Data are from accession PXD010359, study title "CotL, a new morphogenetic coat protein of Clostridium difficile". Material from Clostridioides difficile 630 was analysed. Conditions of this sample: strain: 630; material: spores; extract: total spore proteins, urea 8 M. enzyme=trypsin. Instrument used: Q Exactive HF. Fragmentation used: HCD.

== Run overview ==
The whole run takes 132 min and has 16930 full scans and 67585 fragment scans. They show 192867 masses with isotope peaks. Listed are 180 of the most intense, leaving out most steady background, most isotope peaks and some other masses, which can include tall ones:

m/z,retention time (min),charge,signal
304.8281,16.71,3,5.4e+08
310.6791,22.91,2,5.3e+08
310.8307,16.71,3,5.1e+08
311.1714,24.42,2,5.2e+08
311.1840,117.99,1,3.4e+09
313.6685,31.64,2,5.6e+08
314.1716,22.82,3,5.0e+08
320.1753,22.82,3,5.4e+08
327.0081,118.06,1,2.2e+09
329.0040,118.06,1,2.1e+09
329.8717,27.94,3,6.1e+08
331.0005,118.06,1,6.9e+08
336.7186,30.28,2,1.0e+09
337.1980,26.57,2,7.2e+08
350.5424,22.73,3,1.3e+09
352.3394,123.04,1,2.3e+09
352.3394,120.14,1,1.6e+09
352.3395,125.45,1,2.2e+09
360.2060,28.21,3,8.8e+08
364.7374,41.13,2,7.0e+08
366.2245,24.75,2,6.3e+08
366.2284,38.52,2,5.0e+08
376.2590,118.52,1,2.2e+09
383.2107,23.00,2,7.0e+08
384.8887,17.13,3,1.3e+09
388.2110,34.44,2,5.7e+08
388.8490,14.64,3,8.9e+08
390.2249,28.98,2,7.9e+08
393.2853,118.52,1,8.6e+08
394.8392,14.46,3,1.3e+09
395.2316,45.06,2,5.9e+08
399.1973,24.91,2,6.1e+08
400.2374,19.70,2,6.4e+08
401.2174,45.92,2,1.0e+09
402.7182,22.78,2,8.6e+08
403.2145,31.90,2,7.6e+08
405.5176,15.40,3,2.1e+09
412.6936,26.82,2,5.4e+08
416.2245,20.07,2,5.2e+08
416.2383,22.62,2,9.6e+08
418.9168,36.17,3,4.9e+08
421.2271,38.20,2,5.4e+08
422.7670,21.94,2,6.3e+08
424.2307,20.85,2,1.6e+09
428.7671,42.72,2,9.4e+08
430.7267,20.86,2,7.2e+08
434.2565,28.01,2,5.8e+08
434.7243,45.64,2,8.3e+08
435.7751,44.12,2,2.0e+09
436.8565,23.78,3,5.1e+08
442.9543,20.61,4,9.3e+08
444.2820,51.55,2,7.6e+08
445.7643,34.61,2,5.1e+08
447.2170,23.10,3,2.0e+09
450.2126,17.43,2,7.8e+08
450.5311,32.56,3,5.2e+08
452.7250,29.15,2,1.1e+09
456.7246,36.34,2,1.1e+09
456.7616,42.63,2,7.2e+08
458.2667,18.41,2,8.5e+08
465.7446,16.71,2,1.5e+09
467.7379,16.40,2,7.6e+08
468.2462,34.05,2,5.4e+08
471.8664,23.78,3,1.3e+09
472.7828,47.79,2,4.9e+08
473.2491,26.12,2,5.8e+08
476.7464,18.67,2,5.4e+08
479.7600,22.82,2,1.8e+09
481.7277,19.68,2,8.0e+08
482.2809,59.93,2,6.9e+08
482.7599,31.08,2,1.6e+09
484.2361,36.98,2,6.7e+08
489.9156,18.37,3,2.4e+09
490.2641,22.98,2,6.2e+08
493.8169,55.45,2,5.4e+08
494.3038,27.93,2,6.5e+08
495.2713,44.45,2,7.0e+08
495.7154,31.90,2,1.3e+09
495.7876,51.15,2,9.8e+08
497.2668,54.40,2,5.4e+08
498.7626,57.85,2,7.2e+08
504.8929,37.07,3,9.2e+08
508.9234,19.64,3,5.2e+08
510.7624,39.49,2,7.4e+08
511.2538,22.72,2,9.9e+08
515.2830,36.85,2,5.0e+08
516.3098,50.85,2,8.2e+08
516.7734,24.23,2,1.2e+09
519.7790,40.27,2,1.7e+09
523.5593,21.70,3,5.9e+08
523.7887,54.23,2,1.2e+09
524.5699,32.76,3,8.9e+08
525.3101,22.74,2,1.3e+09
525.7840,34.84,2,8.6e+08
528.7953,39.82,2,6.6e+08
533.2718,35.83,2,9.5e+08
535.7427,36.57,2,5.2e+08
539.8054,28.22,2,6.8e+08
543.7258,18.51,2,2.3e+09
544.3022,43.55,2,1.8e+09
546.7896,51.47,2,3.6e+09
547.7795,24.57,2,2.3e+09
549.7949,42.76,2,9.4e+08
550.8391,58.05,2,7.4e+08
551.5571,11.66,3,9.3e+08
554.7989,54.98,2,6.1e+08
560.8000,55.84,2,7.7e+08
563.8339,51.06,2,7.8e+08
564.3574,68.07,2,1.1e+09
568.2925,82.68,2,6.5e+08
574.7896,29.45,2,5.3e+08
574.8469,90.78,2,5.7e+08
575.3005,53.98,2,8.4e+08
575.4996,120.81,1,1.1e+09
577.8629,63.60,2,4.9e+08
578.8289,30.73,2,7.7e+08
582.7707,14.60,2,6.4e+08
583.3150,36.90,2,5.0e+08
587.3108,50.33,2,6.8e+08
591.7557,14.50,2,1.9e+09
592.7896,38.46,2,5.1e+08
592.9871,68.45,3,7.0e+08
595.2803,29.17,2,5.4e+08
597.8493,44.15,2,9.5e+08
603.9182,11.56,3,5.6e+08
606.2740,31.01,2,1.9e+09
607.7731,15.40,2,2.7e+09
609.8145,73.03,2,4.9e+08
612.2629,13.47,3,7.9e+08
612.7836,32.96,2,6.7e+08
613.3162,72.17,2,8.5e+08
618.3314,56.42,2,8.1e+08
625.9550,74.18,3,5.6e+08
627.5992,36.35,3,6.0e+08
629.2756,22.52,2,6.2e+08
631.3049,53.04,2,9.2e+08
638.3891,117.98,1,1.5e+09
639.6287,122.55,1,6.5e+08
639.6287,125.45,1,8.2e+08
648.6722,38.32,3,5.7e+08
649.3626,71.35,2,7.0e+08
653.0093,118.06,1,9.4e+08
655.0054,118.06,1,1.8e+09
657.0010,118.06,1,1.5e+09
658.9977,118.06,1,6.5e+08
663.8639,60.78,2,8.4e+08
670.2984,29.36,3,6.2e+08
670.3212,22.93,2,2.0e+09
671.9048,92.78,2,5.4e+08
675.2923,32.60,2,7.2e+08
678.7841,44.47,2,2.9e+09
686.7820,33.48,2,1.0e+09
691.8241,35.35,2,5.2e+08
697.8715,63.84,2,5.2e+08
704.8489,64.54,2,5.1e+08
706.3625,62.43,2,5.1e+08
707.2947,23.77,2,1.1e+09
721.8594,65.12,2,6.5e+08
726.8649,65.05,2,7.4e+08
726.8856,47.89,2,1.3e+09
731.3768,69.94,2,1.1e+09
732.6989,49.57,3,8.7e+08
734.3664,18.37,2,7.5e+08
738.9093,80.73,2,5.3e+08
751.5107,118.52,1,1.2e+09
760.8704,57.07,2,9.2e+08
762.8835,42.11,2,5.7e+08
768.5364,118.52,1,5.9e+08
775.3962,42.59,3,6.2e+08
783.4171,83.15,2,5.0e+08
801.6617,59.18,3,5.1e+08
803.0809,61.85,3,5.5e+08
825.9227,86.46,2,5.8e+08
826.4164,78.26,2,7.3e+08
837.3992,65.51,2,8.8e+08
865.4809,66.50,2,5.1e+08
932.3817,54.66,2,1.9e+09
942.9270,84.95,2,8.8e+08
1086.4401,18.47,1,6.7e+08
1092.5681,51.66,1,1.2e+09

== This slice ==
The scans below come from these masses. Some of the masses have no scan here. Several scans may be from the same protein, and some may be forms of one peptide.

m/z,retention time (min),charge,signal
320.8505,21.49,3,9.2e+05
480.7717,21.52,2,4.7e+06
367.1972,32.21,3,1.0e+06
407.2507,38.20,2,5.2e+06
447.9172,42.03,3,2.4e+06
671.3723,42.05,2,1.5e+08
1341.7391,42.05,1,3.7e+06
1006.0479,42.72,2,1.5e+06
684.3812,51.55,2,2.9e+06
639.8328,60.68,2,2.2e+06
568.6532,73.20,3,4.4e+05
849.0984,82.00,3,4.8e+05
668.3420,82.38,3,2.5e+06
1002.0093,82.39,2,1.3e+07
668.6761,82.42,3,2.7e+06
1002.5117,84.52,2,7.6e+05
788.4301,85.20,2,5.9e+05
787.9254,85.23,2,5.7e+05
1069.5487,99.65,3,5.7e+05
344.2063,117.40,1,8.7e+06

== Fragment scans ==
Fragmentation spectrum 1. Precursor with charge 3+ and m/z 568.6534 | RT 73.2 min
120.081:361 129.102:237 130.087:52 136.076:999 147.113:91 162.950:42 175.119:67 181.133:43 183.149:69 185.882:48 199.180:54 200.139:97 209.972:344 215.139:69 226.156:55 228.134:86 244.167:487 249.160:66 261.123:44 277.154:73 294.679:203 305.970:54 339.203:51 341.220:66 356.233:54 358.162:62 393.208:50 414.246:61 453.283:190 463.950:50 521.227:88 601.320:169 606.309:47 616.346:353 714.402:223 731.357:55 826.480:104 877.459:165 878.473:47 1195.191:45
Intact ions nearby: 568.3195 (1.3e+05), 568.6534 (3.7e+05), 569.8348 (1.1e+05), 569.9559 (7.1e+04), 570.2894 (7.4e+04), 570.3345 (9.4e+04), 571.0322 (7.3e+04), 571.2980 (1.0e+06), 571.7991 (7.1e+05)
Ranking:
1. KINPYPLYIEDIPK at M+1, probability 99%
Fragment assignments: 129.102 -> y(1)-H2O; 130.087 -> y(1)-NH3; 136.076 -> imm. Y; 147.113 -> y(1); 200.139 -> int IN-CO; 226.156 -> y(2)-H2O; 228.134 -> int IN; 244.167 -> y(2); 249.160 -> int LY-CO; 261.123 -> int PY; 277.154 -> int LY; 339.203 -> b(3)-NH3; 356.233 -> b(3); 358.162 -> int IED; 453.283 -> b(4); 521.227 -> int YIED; 601.320 -> y(5); 616.346 -> b(5); 714.402 -> y(6); 731.357 -> int PLYIED; 826.480 -> b(7); 877.459 -> y(7)

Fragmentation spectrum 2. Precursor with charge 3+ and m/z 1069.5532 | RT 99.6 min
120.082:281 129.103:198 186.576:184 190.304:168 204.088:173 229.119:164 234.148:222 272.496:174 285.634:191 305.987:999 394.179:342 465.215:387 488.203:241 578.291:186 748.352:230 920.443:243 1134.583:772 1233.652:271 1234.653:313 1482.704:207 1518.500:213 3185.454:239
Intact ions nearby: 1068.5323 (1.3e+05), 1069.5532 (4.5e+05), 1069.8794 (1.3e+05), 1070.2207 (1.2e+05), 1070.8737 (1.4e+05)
Ranking:
1. VSEGDVLFVEKLEANAGDVVTLNEVLAC(+57.02)SK at M+1, probability 85%
Fragment assignments: 120.082 -> imm. F; 129.103 -> y(1)-H2O; 229.119 -> int VE; 234.148 -> y(2); 394.179 -> y(3); 465.215 -> y(4); 488.203 -> b(5); 578.291 -> y(5); 920.443 -> y(8); 1134.583 -> y(10); 1233.652 -> y(11); 1234.653 -> y(11) isotope

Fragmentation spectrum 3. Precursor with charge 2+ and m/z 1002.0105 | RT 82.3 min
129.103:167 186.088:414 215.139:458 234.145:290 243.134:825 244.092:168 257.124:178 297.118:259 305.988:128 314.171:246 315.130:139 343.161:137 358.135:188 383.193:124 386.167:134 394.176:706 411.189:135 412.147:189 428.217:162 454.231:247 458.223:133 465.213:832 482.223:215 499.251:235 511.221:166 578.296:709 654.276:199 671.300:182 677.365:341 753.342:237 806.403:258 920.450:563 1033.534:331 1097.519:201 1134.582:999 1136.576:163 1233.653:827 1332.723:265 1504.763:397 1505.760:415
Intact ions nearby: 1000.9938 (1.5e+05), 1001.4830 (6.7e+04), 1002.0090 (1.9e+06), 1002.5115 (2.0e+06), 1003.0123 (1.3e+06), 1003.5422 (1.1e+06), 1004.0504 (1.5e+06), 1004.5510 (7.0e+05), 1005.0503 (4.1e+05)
Ranking:
1. LEANAGDVVTLNEVLAC(+57.02)SK, probability 99%
Fragment assignments: 129.103 -> y(1)-H2O; 186.088 -> int AN; 215.139 -> a(2); 234.145 -> y(2); 243.134 -> b(2); 244.092 -> int NE; 257.124 -> int ANA; 297.118 -> int EAN-H2O; 314.171 -> b(3); 315.130 -> int EAN; 343.161 -> int NEV; 358.135 -> int NAGD; 386.167 -> int EANA; 394.176 -> y(3); 411.189 -> b(4)-NH3; 428.217 -> b(4); 458.223 -> int TLNE; 465.213 -> y(4); 482.223 -> b(5)-NH3; 499.251 -> b(5); 578.296 -> y(5); 654.276 -> b(7)-NH3; 671.300 -> b(7); 677.365 -> y(6); 753.342 -> b(8)-NH3; 806.403 -> y(7); 920.450 -> y(8); 1033.534 -> y(9); 1134.582 -> y(10); 1233.653 -> y(11); 1332.723 -> y(12); 1504.763 -> y(14); 1505.760 -> y(14) isotope

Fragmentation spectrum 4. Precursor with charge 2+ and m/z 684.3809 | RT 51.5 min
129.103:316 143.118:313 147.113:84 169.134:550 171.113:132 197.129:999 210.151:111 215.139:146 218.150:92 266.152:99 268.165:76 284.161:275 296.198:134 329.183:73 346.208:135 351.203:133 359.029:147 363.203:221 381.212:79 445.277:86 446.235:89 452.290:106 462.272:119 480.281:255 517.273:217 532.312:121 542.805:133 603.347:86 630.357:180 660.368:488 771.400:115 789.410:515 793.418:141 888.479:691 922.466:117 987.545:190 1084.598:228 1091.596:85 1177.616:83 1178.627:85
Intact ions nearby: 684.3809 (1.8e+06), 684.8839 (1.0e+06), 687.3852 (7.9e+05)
Ranking:
1. (+26.02)-LGSPVVEGASVQAK, probability 85%
Fragment assignments: 129.103 -> y(1)-H2O; 147.113 -> y(1); 169.134 -> a(2); 197.129 -> b(2); 218.150 -> y(2); 266.152 -> b(3)-H2O; 284.161 -> b(3); 296.198 -> int PVV; 329.183 -> y(3)-NH3; 346.208 -> y(3); 363.203 -> b(4)-H2O; 381.212 -> b(4); 445.277 -> y(4); 452.290 -> a(5); 462.272 -> b(5)-H2O; 480.281 -> b(5); 532.312 -> y(5); 542.805 -> y(11) 2+; 603.347 -> y(6); 660.368 -> y(7); 771.400 -> y(8)-H2O; 789.410 -> y(8); 888.479 -> y(9); 987.545 -> y(10); 1084.598 -> y(11)

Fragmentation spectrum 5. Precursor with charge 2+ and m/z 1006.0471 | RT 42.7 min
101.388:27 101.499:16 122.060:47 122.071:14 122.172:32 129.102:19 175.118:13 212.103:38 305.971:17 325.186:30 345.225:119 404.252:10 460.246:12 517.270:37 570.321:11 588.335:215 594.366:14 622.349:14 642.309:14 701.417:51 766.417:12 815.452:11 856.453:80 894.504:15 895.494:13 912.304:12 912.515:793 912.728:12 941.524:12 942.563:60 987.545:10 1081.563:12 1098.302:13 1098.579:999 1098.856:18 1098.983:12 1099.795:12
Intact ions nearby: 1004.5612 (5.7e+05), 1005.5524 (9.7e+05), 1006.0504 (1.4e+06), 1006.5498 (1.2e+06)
Ranking: none found

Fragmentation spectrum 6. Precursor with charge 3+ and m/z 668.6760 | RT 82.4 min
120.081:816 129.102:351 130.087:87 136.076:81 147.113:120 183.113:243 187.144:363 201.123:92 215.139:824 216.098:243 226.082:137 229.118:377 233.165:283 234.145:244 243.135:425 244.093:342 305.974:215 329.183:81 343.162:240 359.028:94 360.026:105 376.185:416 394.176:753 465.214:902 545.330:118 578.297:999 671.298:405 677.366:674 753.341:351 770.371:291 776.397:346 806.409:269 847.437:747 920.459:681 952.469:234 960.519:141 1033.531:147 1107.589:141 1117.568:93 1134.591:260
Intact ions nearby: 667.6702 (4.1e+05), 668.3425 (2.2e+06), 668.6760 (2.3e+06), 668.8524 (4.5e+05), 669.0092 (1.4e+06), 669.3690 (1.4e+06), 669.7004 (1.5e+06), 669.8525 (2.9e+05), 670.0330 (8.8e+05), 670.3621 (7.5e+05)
Ranking:
1. LEANAGDVVTLNEVLAC(+57.02)SK at M+1, probability 99%
Fragment assignments: 129.102 -> y(1)-H2O; 130.087 -> y(1)-NH3; 147.113 -> y(1); 183.113 -> int VT-H2O; 201.123 -> int VT; 215.139 -> a(2); 216.098 -> int NE-CO; 226.082 -> int NE-H2O; 229.118 -> int EV; 234.145 -> y(2); 243.135 -> b(2); 244.093 -> int NE; 329.183 -> int TLN; 343.162 -> int NEV; 394.176 -> y(3); 465.214 -> y(4); 578.297 -> y(5); 671.298 -> b(7); 677.366 -> y(6); 753.341 -> b(8)-NH3; 770.371 -> b(8); 806.409 -> y(7); 920.459 -> y(8); 952.469 -> b(10)-H2O; 1033.531 -> y(9); 1117.568 -> y(10)-NH3; 1134.591 -> y(10)

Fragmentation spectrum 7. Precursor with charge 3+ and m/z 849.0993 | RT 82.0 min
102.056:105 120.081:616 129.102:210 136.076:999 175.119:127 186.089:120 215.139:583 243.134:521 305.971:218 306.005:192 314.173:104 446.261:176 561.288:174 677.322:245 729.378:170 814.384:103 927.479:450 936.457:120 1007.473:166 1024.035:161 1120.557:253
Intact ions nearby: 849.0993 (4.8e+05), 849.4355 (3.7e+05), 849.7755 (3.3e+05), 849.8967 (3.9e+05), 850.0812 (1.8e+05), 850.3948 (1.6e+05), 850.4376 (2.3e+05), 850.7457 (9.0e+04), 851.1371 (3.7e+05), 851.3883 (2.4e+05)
Relative to scan 3, this peptide measures about 542.27 Da heavier. Shared peaks include scan 3's b(2) and b(3). Shifted by that mass: scan 3's y(3) to 936.457 (y(8) here), y(4) to 1007.473 (y(9) here), y(5) to 1120.557 (y(10) here).
Ranking:
1. LEANAGDVVTLNEVLAC(+57.02)SKDGELK, probability 90%
Fragment assignments: 102.056 -> imm. E; 129.102 -> y(1)-H2O; 215.139 -> a(2); 243.134 -> b(2); 314.173 -> b(3); 446.261 -> y(4); 561.288 -> y(5); 936.457 -> y(8); 1007.473 -> y(9); 1024.035 -> y(19) 2+; 1120.557 -> y(10)

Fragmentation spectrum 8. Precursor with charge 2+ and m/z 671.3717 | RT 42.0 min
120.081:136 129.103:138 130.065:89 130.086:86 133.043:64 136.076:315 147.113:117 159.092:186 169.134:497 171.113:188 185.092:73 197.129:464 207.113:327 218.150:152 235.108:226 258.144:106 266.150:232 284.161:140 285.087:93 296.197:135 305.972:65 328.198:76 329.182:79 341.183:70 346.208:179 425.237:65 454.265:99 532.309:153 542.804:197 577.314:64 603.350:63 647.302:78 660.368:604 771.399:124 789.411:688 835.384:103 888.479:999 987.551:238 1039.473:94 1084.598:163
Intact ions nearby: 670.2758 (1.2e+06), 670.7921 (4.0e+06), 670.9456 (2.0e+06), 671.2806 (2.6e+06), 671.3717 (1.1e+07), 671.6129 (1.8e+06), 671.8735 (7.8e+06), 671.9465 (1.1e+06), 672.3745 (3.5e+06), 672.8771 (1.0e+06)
Relative to scan 4, the neutral mass is about 26.02 Da lighter. The peaks in common include that scan's y(5), y(6), y(7), y(8), y(9), y(10), y(11) and y(11) 2+. Moved by the same mass: that scan's b(2) to 171.113, b(3) to 258.144, b(5) to 454.265.
Ranking:
1. LGSPVVEGASVQAK, probability 99%
Fragment assignments: 129.103 -> y(1)-H2O; 130.086 -> y(1)-NH3; 147.113 -> y(1); 169.134 -> int PV-CO; 171.113 -> b(2); 185.092 -> int SP; 197.129 -> int PV; 218.150 -> y(2); 258.144 -> b(3); 266.150 -> int SPV-H2O; 284.161 -> int SPV; 296.197 -> int PVV; 328.198 -> y(3)-H2O; 329.182 -> y(3)-NH3; 341.183 -> int GSPV; 346.208 -> y(3); 425.237 -> int PVVE; 454.265 -> b(5); 532.309 -> y(5); 542.804 -> y(11) 2+; 577.314 -> y(12)-H2O 2+; 603.350 -> y(6); 660.368 -> y(7); 771.399 -> y(8)-H2O; 789.411 -> y(8); 888.479 -> y(9); 987.551 -> y(10); 1084.598 -> y(11)

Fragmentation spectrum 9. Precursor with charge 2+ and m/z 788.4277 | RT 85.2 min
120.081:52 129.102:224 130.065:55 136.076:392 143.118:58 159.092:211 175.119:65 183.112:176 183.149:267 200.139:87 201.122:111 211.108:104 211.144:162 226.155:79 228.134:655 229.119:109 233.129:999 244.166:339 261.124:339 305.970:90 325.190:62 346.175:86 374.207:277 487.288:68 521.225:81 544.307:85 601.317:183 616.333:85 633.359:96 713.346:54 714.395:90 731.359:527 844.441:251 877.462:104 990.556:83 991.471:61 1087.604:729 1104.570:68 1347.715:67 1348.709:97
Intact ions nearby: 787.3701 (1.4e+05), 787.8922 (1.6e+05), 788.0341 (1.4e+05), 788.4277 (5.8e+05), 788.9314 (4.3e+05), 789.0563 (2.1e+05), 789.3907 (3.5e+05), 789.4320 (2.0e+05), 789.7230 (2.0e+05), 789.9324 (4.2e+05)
Ranking:
1. INPYPLYIEDIPK at M+1, probability 99%
Fragment assignments: 129.102 -> y(1)-H2O; 136.076 -> imm. Y; 200.139 -> a(2); 211.108 -> b(2)-NH3; 226.155 -> y(2)-H2O; 228.134 -> b(2); 244.166 -> y(2); 325.190 -> b(3); 374.207 -> int YPL; 487.288 -> int PLYI; 521.225 -> int YIED; 544.307 -> y(9) 2+; 601.317 -> y(5); 616.333 -> int PLYIE; 714.395 -> y(6); 731.359 -> int PLYIED; 877.462 -> y(7); 990.556 -> y(8); 1087.604 -> y(9); 1347.715 -> y(11); 1348.709 -> y(11) isotope

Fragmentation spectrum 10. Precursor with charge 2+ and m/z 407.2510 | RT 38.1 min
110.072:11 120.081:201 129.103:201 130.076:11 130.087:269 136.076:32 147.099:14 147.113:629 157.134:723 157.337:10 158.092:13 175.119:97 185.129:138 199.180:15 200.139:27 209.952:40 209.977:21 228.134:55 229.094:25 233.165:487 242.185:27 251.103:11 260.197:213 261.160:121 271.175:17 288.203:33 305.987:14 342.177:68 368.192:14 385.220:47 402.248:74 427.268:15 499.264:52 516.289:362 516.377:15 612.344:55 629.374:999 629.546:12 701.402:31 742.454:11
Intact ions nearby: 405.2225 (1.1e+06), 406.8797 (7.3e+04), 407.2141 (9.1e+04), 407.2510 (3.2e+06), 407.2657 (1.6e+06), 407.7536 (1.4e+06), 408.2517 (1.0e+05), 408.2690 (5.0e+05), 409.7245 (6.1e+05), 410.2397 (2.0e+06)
Ranking:
1. AILNNIR, probability 99%
Fragment assignments: 157.134 -> a(2); 158.092 -> y(1)-NH3; 175.119 -> y(1); 185.129 -> b(2); 200.139 -> int LN-CO; 228.134 -> int LN; 229.094 -> int NN; 271.175 -> y(2)-NH3; 288.203 -> y(2); 342.177 -> int LNN; 385.220 -> y(3)-NH3; 402.248 -> y(3); 499.264 -> y(4)-NH3; 516.289 -> y(4); 612.344 -> y(5)-NH3; 629.374 -> y(5); 742.454 -> y(6)

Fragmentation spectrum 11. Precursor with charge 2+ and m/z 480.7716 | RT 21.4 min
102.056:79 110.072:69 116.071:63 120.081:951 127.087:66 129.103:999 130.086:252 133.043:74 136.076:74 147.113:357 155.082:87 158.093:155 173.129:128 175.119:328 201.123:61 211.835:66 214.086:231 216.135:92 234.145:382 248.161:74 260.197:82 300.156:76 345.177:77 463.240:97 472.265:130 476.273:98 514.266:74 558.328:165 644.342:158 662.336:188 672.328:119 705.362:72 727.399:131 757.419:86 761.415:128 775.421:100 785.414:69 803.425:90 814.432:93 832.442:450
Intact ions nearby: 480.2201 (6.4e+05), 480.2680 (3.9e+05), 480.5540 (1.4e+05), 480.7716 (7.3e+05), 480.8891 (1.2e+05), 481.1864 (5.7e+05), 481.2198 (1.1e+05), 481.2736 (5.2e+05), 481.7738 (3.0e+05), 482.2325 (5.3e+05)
Ranking:
1. KGLGELESK, probability 99%
Fragment assignments: 102.056 -> imm. E; 129.103 -> y(1)-H2O; 130.086 -> y(1)-NH3; 147.113 -> y(1); 216.135 -> y(2)-H2O; 234.145 -> y(2); 300.156 -> int LGE; 345.177 -> y(3)-H2O; 476.273 -> y(4); 662.336 -> y(6); 727.399 -> b(7); 775.421 -> y(7); 814.432 -> b(8); 832.442 -> y(8)

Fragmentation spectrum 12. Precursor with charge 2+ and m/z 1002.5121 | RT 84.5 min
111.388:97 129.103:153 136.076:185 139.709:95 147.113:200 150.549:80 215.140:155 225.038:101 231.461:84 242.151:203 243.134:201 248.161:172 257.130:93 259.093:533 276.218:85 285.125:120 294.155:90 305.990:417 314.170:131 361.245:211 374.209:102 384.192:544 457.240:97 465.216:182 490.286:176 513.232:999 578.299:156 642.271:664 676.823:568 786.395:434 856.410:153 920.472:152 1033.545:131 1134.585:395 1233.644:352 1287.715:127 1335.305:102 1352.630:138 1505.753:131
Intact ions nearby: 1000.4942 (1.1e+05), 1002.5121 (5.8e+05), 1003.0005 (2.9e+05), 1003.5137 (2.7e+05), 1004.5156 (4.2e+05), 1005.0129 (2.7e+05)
Ranking:
1. LEANAGDVVTLNEVLAC(+57.02)SK at M+1, probability 90%
Fragment assignments: 129.103 -> y(1)-H2O; 147.113 -> y(1); 215.140 -> a(2); 243.134 -> b(2); 314.170 -> b(3); 465.216 -> y(4); 578.299 -> y(5); 1033.545 -> y(9); 1134.585 -> y(10); 1233.644 -> y(11)

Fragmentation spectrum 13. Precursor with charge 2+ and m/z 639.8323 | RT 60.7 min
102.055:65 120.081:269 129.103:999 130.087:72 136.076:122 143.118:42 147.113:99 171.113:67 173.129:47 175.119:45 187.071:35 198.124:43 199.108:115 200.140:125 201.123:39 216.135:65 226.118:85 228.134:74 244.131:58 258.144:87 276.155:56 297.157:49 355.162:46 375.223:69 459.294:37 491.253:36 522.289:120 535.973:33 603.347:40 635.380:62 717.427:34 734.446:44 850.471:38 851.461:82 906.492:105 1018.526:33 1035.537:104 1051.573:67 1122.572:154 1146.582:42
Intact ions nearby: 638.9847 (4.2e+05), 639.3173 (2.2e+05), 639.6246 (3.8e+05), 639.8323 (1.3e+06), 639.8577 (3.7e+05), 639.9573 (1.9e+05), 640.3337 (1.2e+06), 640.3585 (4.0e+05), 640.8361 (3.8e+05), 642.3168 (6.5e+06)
Ranking:
1. (+57.02)-VSEGDVLFVEK, probability 85%
Fragment assignments: 102.055 -> imm. E; 120.081 -> imm. F; 129.103 -> a(1); 130.087 -> y(1)-NH3; 147.113 -> y(1); 187.071 -> int EG; 216.135 -> a(2); 226.118 -> b(2)-H2O; 244.131 -> b(2); 258.144 -> y(2)-H2O; 276.155 -> y(2); 355.162 -> b(3)-H2O; 375.223 -> y(3); 459.294 -> int VLFV; 522.289 -> y(4); 635.380 -> y(5); 717.427 -> y(6)-NH3; 734.446 -> y(6); 906.492 -> y(8); 1035.537 -> y(9); 1122.572 -> y(10)

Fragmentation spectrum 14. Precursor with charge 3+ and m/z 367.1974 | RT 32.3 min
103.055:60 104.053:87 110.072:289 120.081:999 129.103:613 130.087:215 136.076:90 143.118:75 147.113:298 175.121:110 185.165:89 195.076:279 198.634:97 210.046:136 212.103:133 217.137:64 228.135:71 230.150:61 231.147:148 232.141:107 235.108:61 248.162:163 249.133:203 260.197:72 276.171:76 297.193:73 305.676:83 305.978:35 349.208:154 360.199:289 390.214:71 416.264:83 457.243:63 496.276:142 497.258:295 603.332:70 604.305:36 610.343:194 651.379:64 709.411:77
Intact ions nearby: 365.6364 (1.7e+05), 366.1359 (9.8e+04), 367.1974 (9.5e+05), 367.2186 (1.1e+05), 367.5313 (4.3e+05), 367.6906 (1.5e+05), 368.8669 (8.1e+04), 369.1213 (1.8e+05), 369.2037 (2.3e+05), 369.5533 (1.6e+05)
Ranking:
1. FKNVDFTTK, probability 99%
Fragment assignments: 120.081 -> imm. F; 129.103 -> y(1)-H2O; 130.087 -> y(1)-NH3; 147.113 -> y(1); 230.150 -> y(2)-H2O; 248.162 -> y(2); 276.171 -> b(2); 349.208 -> y(3); 390.214 -> b(3); 457.243 -> int KNVD; 496.276 -> y(4); 604.305 -> b(5)

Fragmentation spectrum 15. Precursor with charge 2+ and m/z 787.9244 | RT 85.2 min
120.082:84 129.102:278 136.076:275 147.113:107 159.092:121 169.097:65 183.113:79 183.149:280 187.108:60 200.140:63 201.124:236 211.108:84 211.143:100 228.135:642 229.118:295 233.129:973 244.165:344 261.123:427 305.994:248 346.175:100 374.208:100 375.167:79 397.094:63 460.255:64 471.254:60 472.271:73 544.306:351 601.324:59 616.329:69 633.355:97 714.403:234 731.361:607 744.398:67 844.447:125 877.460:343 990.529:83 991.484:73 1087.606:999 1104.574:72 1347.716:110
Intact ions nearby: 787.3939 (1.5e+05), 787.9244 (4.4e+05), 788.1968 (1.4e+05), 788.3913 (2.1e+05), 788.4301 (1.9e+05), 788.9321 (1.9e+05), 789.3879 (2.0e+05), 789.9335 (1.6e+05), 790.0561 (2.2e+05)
Ranking:
1. INPYPLYIEDIPK, probability 99%
Fragment assignments: 129.102 -> y(1)-H2O; 136.076 -> imm. Y; 147.113 -> y(1); 183.149 -> int PL-CO; 200.140 -> a(2); 201.124 -> int DI-CO; 211.108 -> b(2)-NH3; 211.143 -> int PL; 228.135 -> b(2); 229.118 -> int DI; 233.129 -> int PY-CO; 244.165 -> y(2); 261.123 -> int PY; 374.208 -> int YPL; 375.167 -> int NPY; 472.271 -> y(4); 544.306 -> y(9) 2+; 601.324 -> y(5); 714.403 -> y(6); 731.361 -> int PLYIED; 877.460 -> y(7); 1087.606 -> y(9); 1347.716 -> y(11)

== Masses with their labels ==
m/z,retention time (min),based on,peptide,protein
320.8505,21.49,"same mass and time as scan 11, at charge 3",KGLGELESK,cobQ
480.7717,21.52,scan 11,KGLGELESK,cobQ
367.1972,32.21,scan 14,FKNVDFTTK,Phospholipase (Q183J4)
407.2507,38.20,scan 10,AILNNIR,cobQ
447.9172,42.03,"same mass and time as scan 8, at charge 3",LGSPVVEGASVQAK,rplU
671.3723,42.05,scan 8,LGSPVVEGASVQAK,rplU
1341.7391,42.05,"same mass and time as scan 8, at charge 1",LGSPVVEGASVQAK,rplU
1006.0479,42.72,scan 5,not assigned,-
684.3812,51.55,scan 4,(+26.02)-LGSPVVEGASVQAK,rplU
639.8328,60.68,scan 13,(+57.02)-VSEGDVLFVEK,rplU
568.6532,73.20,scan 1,KINPYPLYIEDIPK at M+1,Phospholipase (Q183J4)
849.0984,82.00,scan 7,LEANAGDVVTLNEVLAC(+57.02)SKDGELK,rplU
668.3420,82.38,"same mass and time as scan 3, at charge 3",LEANAGDVVTLNEVLAC(+57.02)SK,rplU
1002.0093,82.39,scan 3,LEANAGDVVTLNEVLAC(+57.02)SK,rplU
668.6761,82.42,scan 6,LEANAGDVVTLNEVLAC(+57.02)SK at M+1,rplU
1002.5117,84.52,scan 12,LEANAGDVVTLNEVLAC(+57.02)SK at M+1,rplU
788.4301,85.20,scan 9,INPYPLYIEDIPK at M+1,Phospholipase (Q183J4)
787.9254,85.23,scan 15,INPYPLYIEDIPK,Phospholipase (Q183J4)
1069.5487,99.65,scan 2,VSEGDVLFVEKLEANAGDVVTLNEVLAC(+57.02)SK at M+1,rplU
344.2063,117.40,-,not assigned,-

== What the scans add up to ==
- Scans 1, 9, 14 and 15: 3 peptides of Phospholipase (CD630_27570, Q183J4). These scans cover residues 77-85 and 138-151 of its 403 residues.
- Scans 2, 3, 4, 6, 7, 8, 12 and 13: 5 peptides of Large ribosomal subunit protein bL21 (rplU, Q18B24). These scans cover residues 14-62 of its 103 residues.
- Scans 10 and 11: 2 peptides of Cobyric acid synthase (cobQ, Q180T4). These scans cover residues 454-460 and 463-471 of its 504 residues.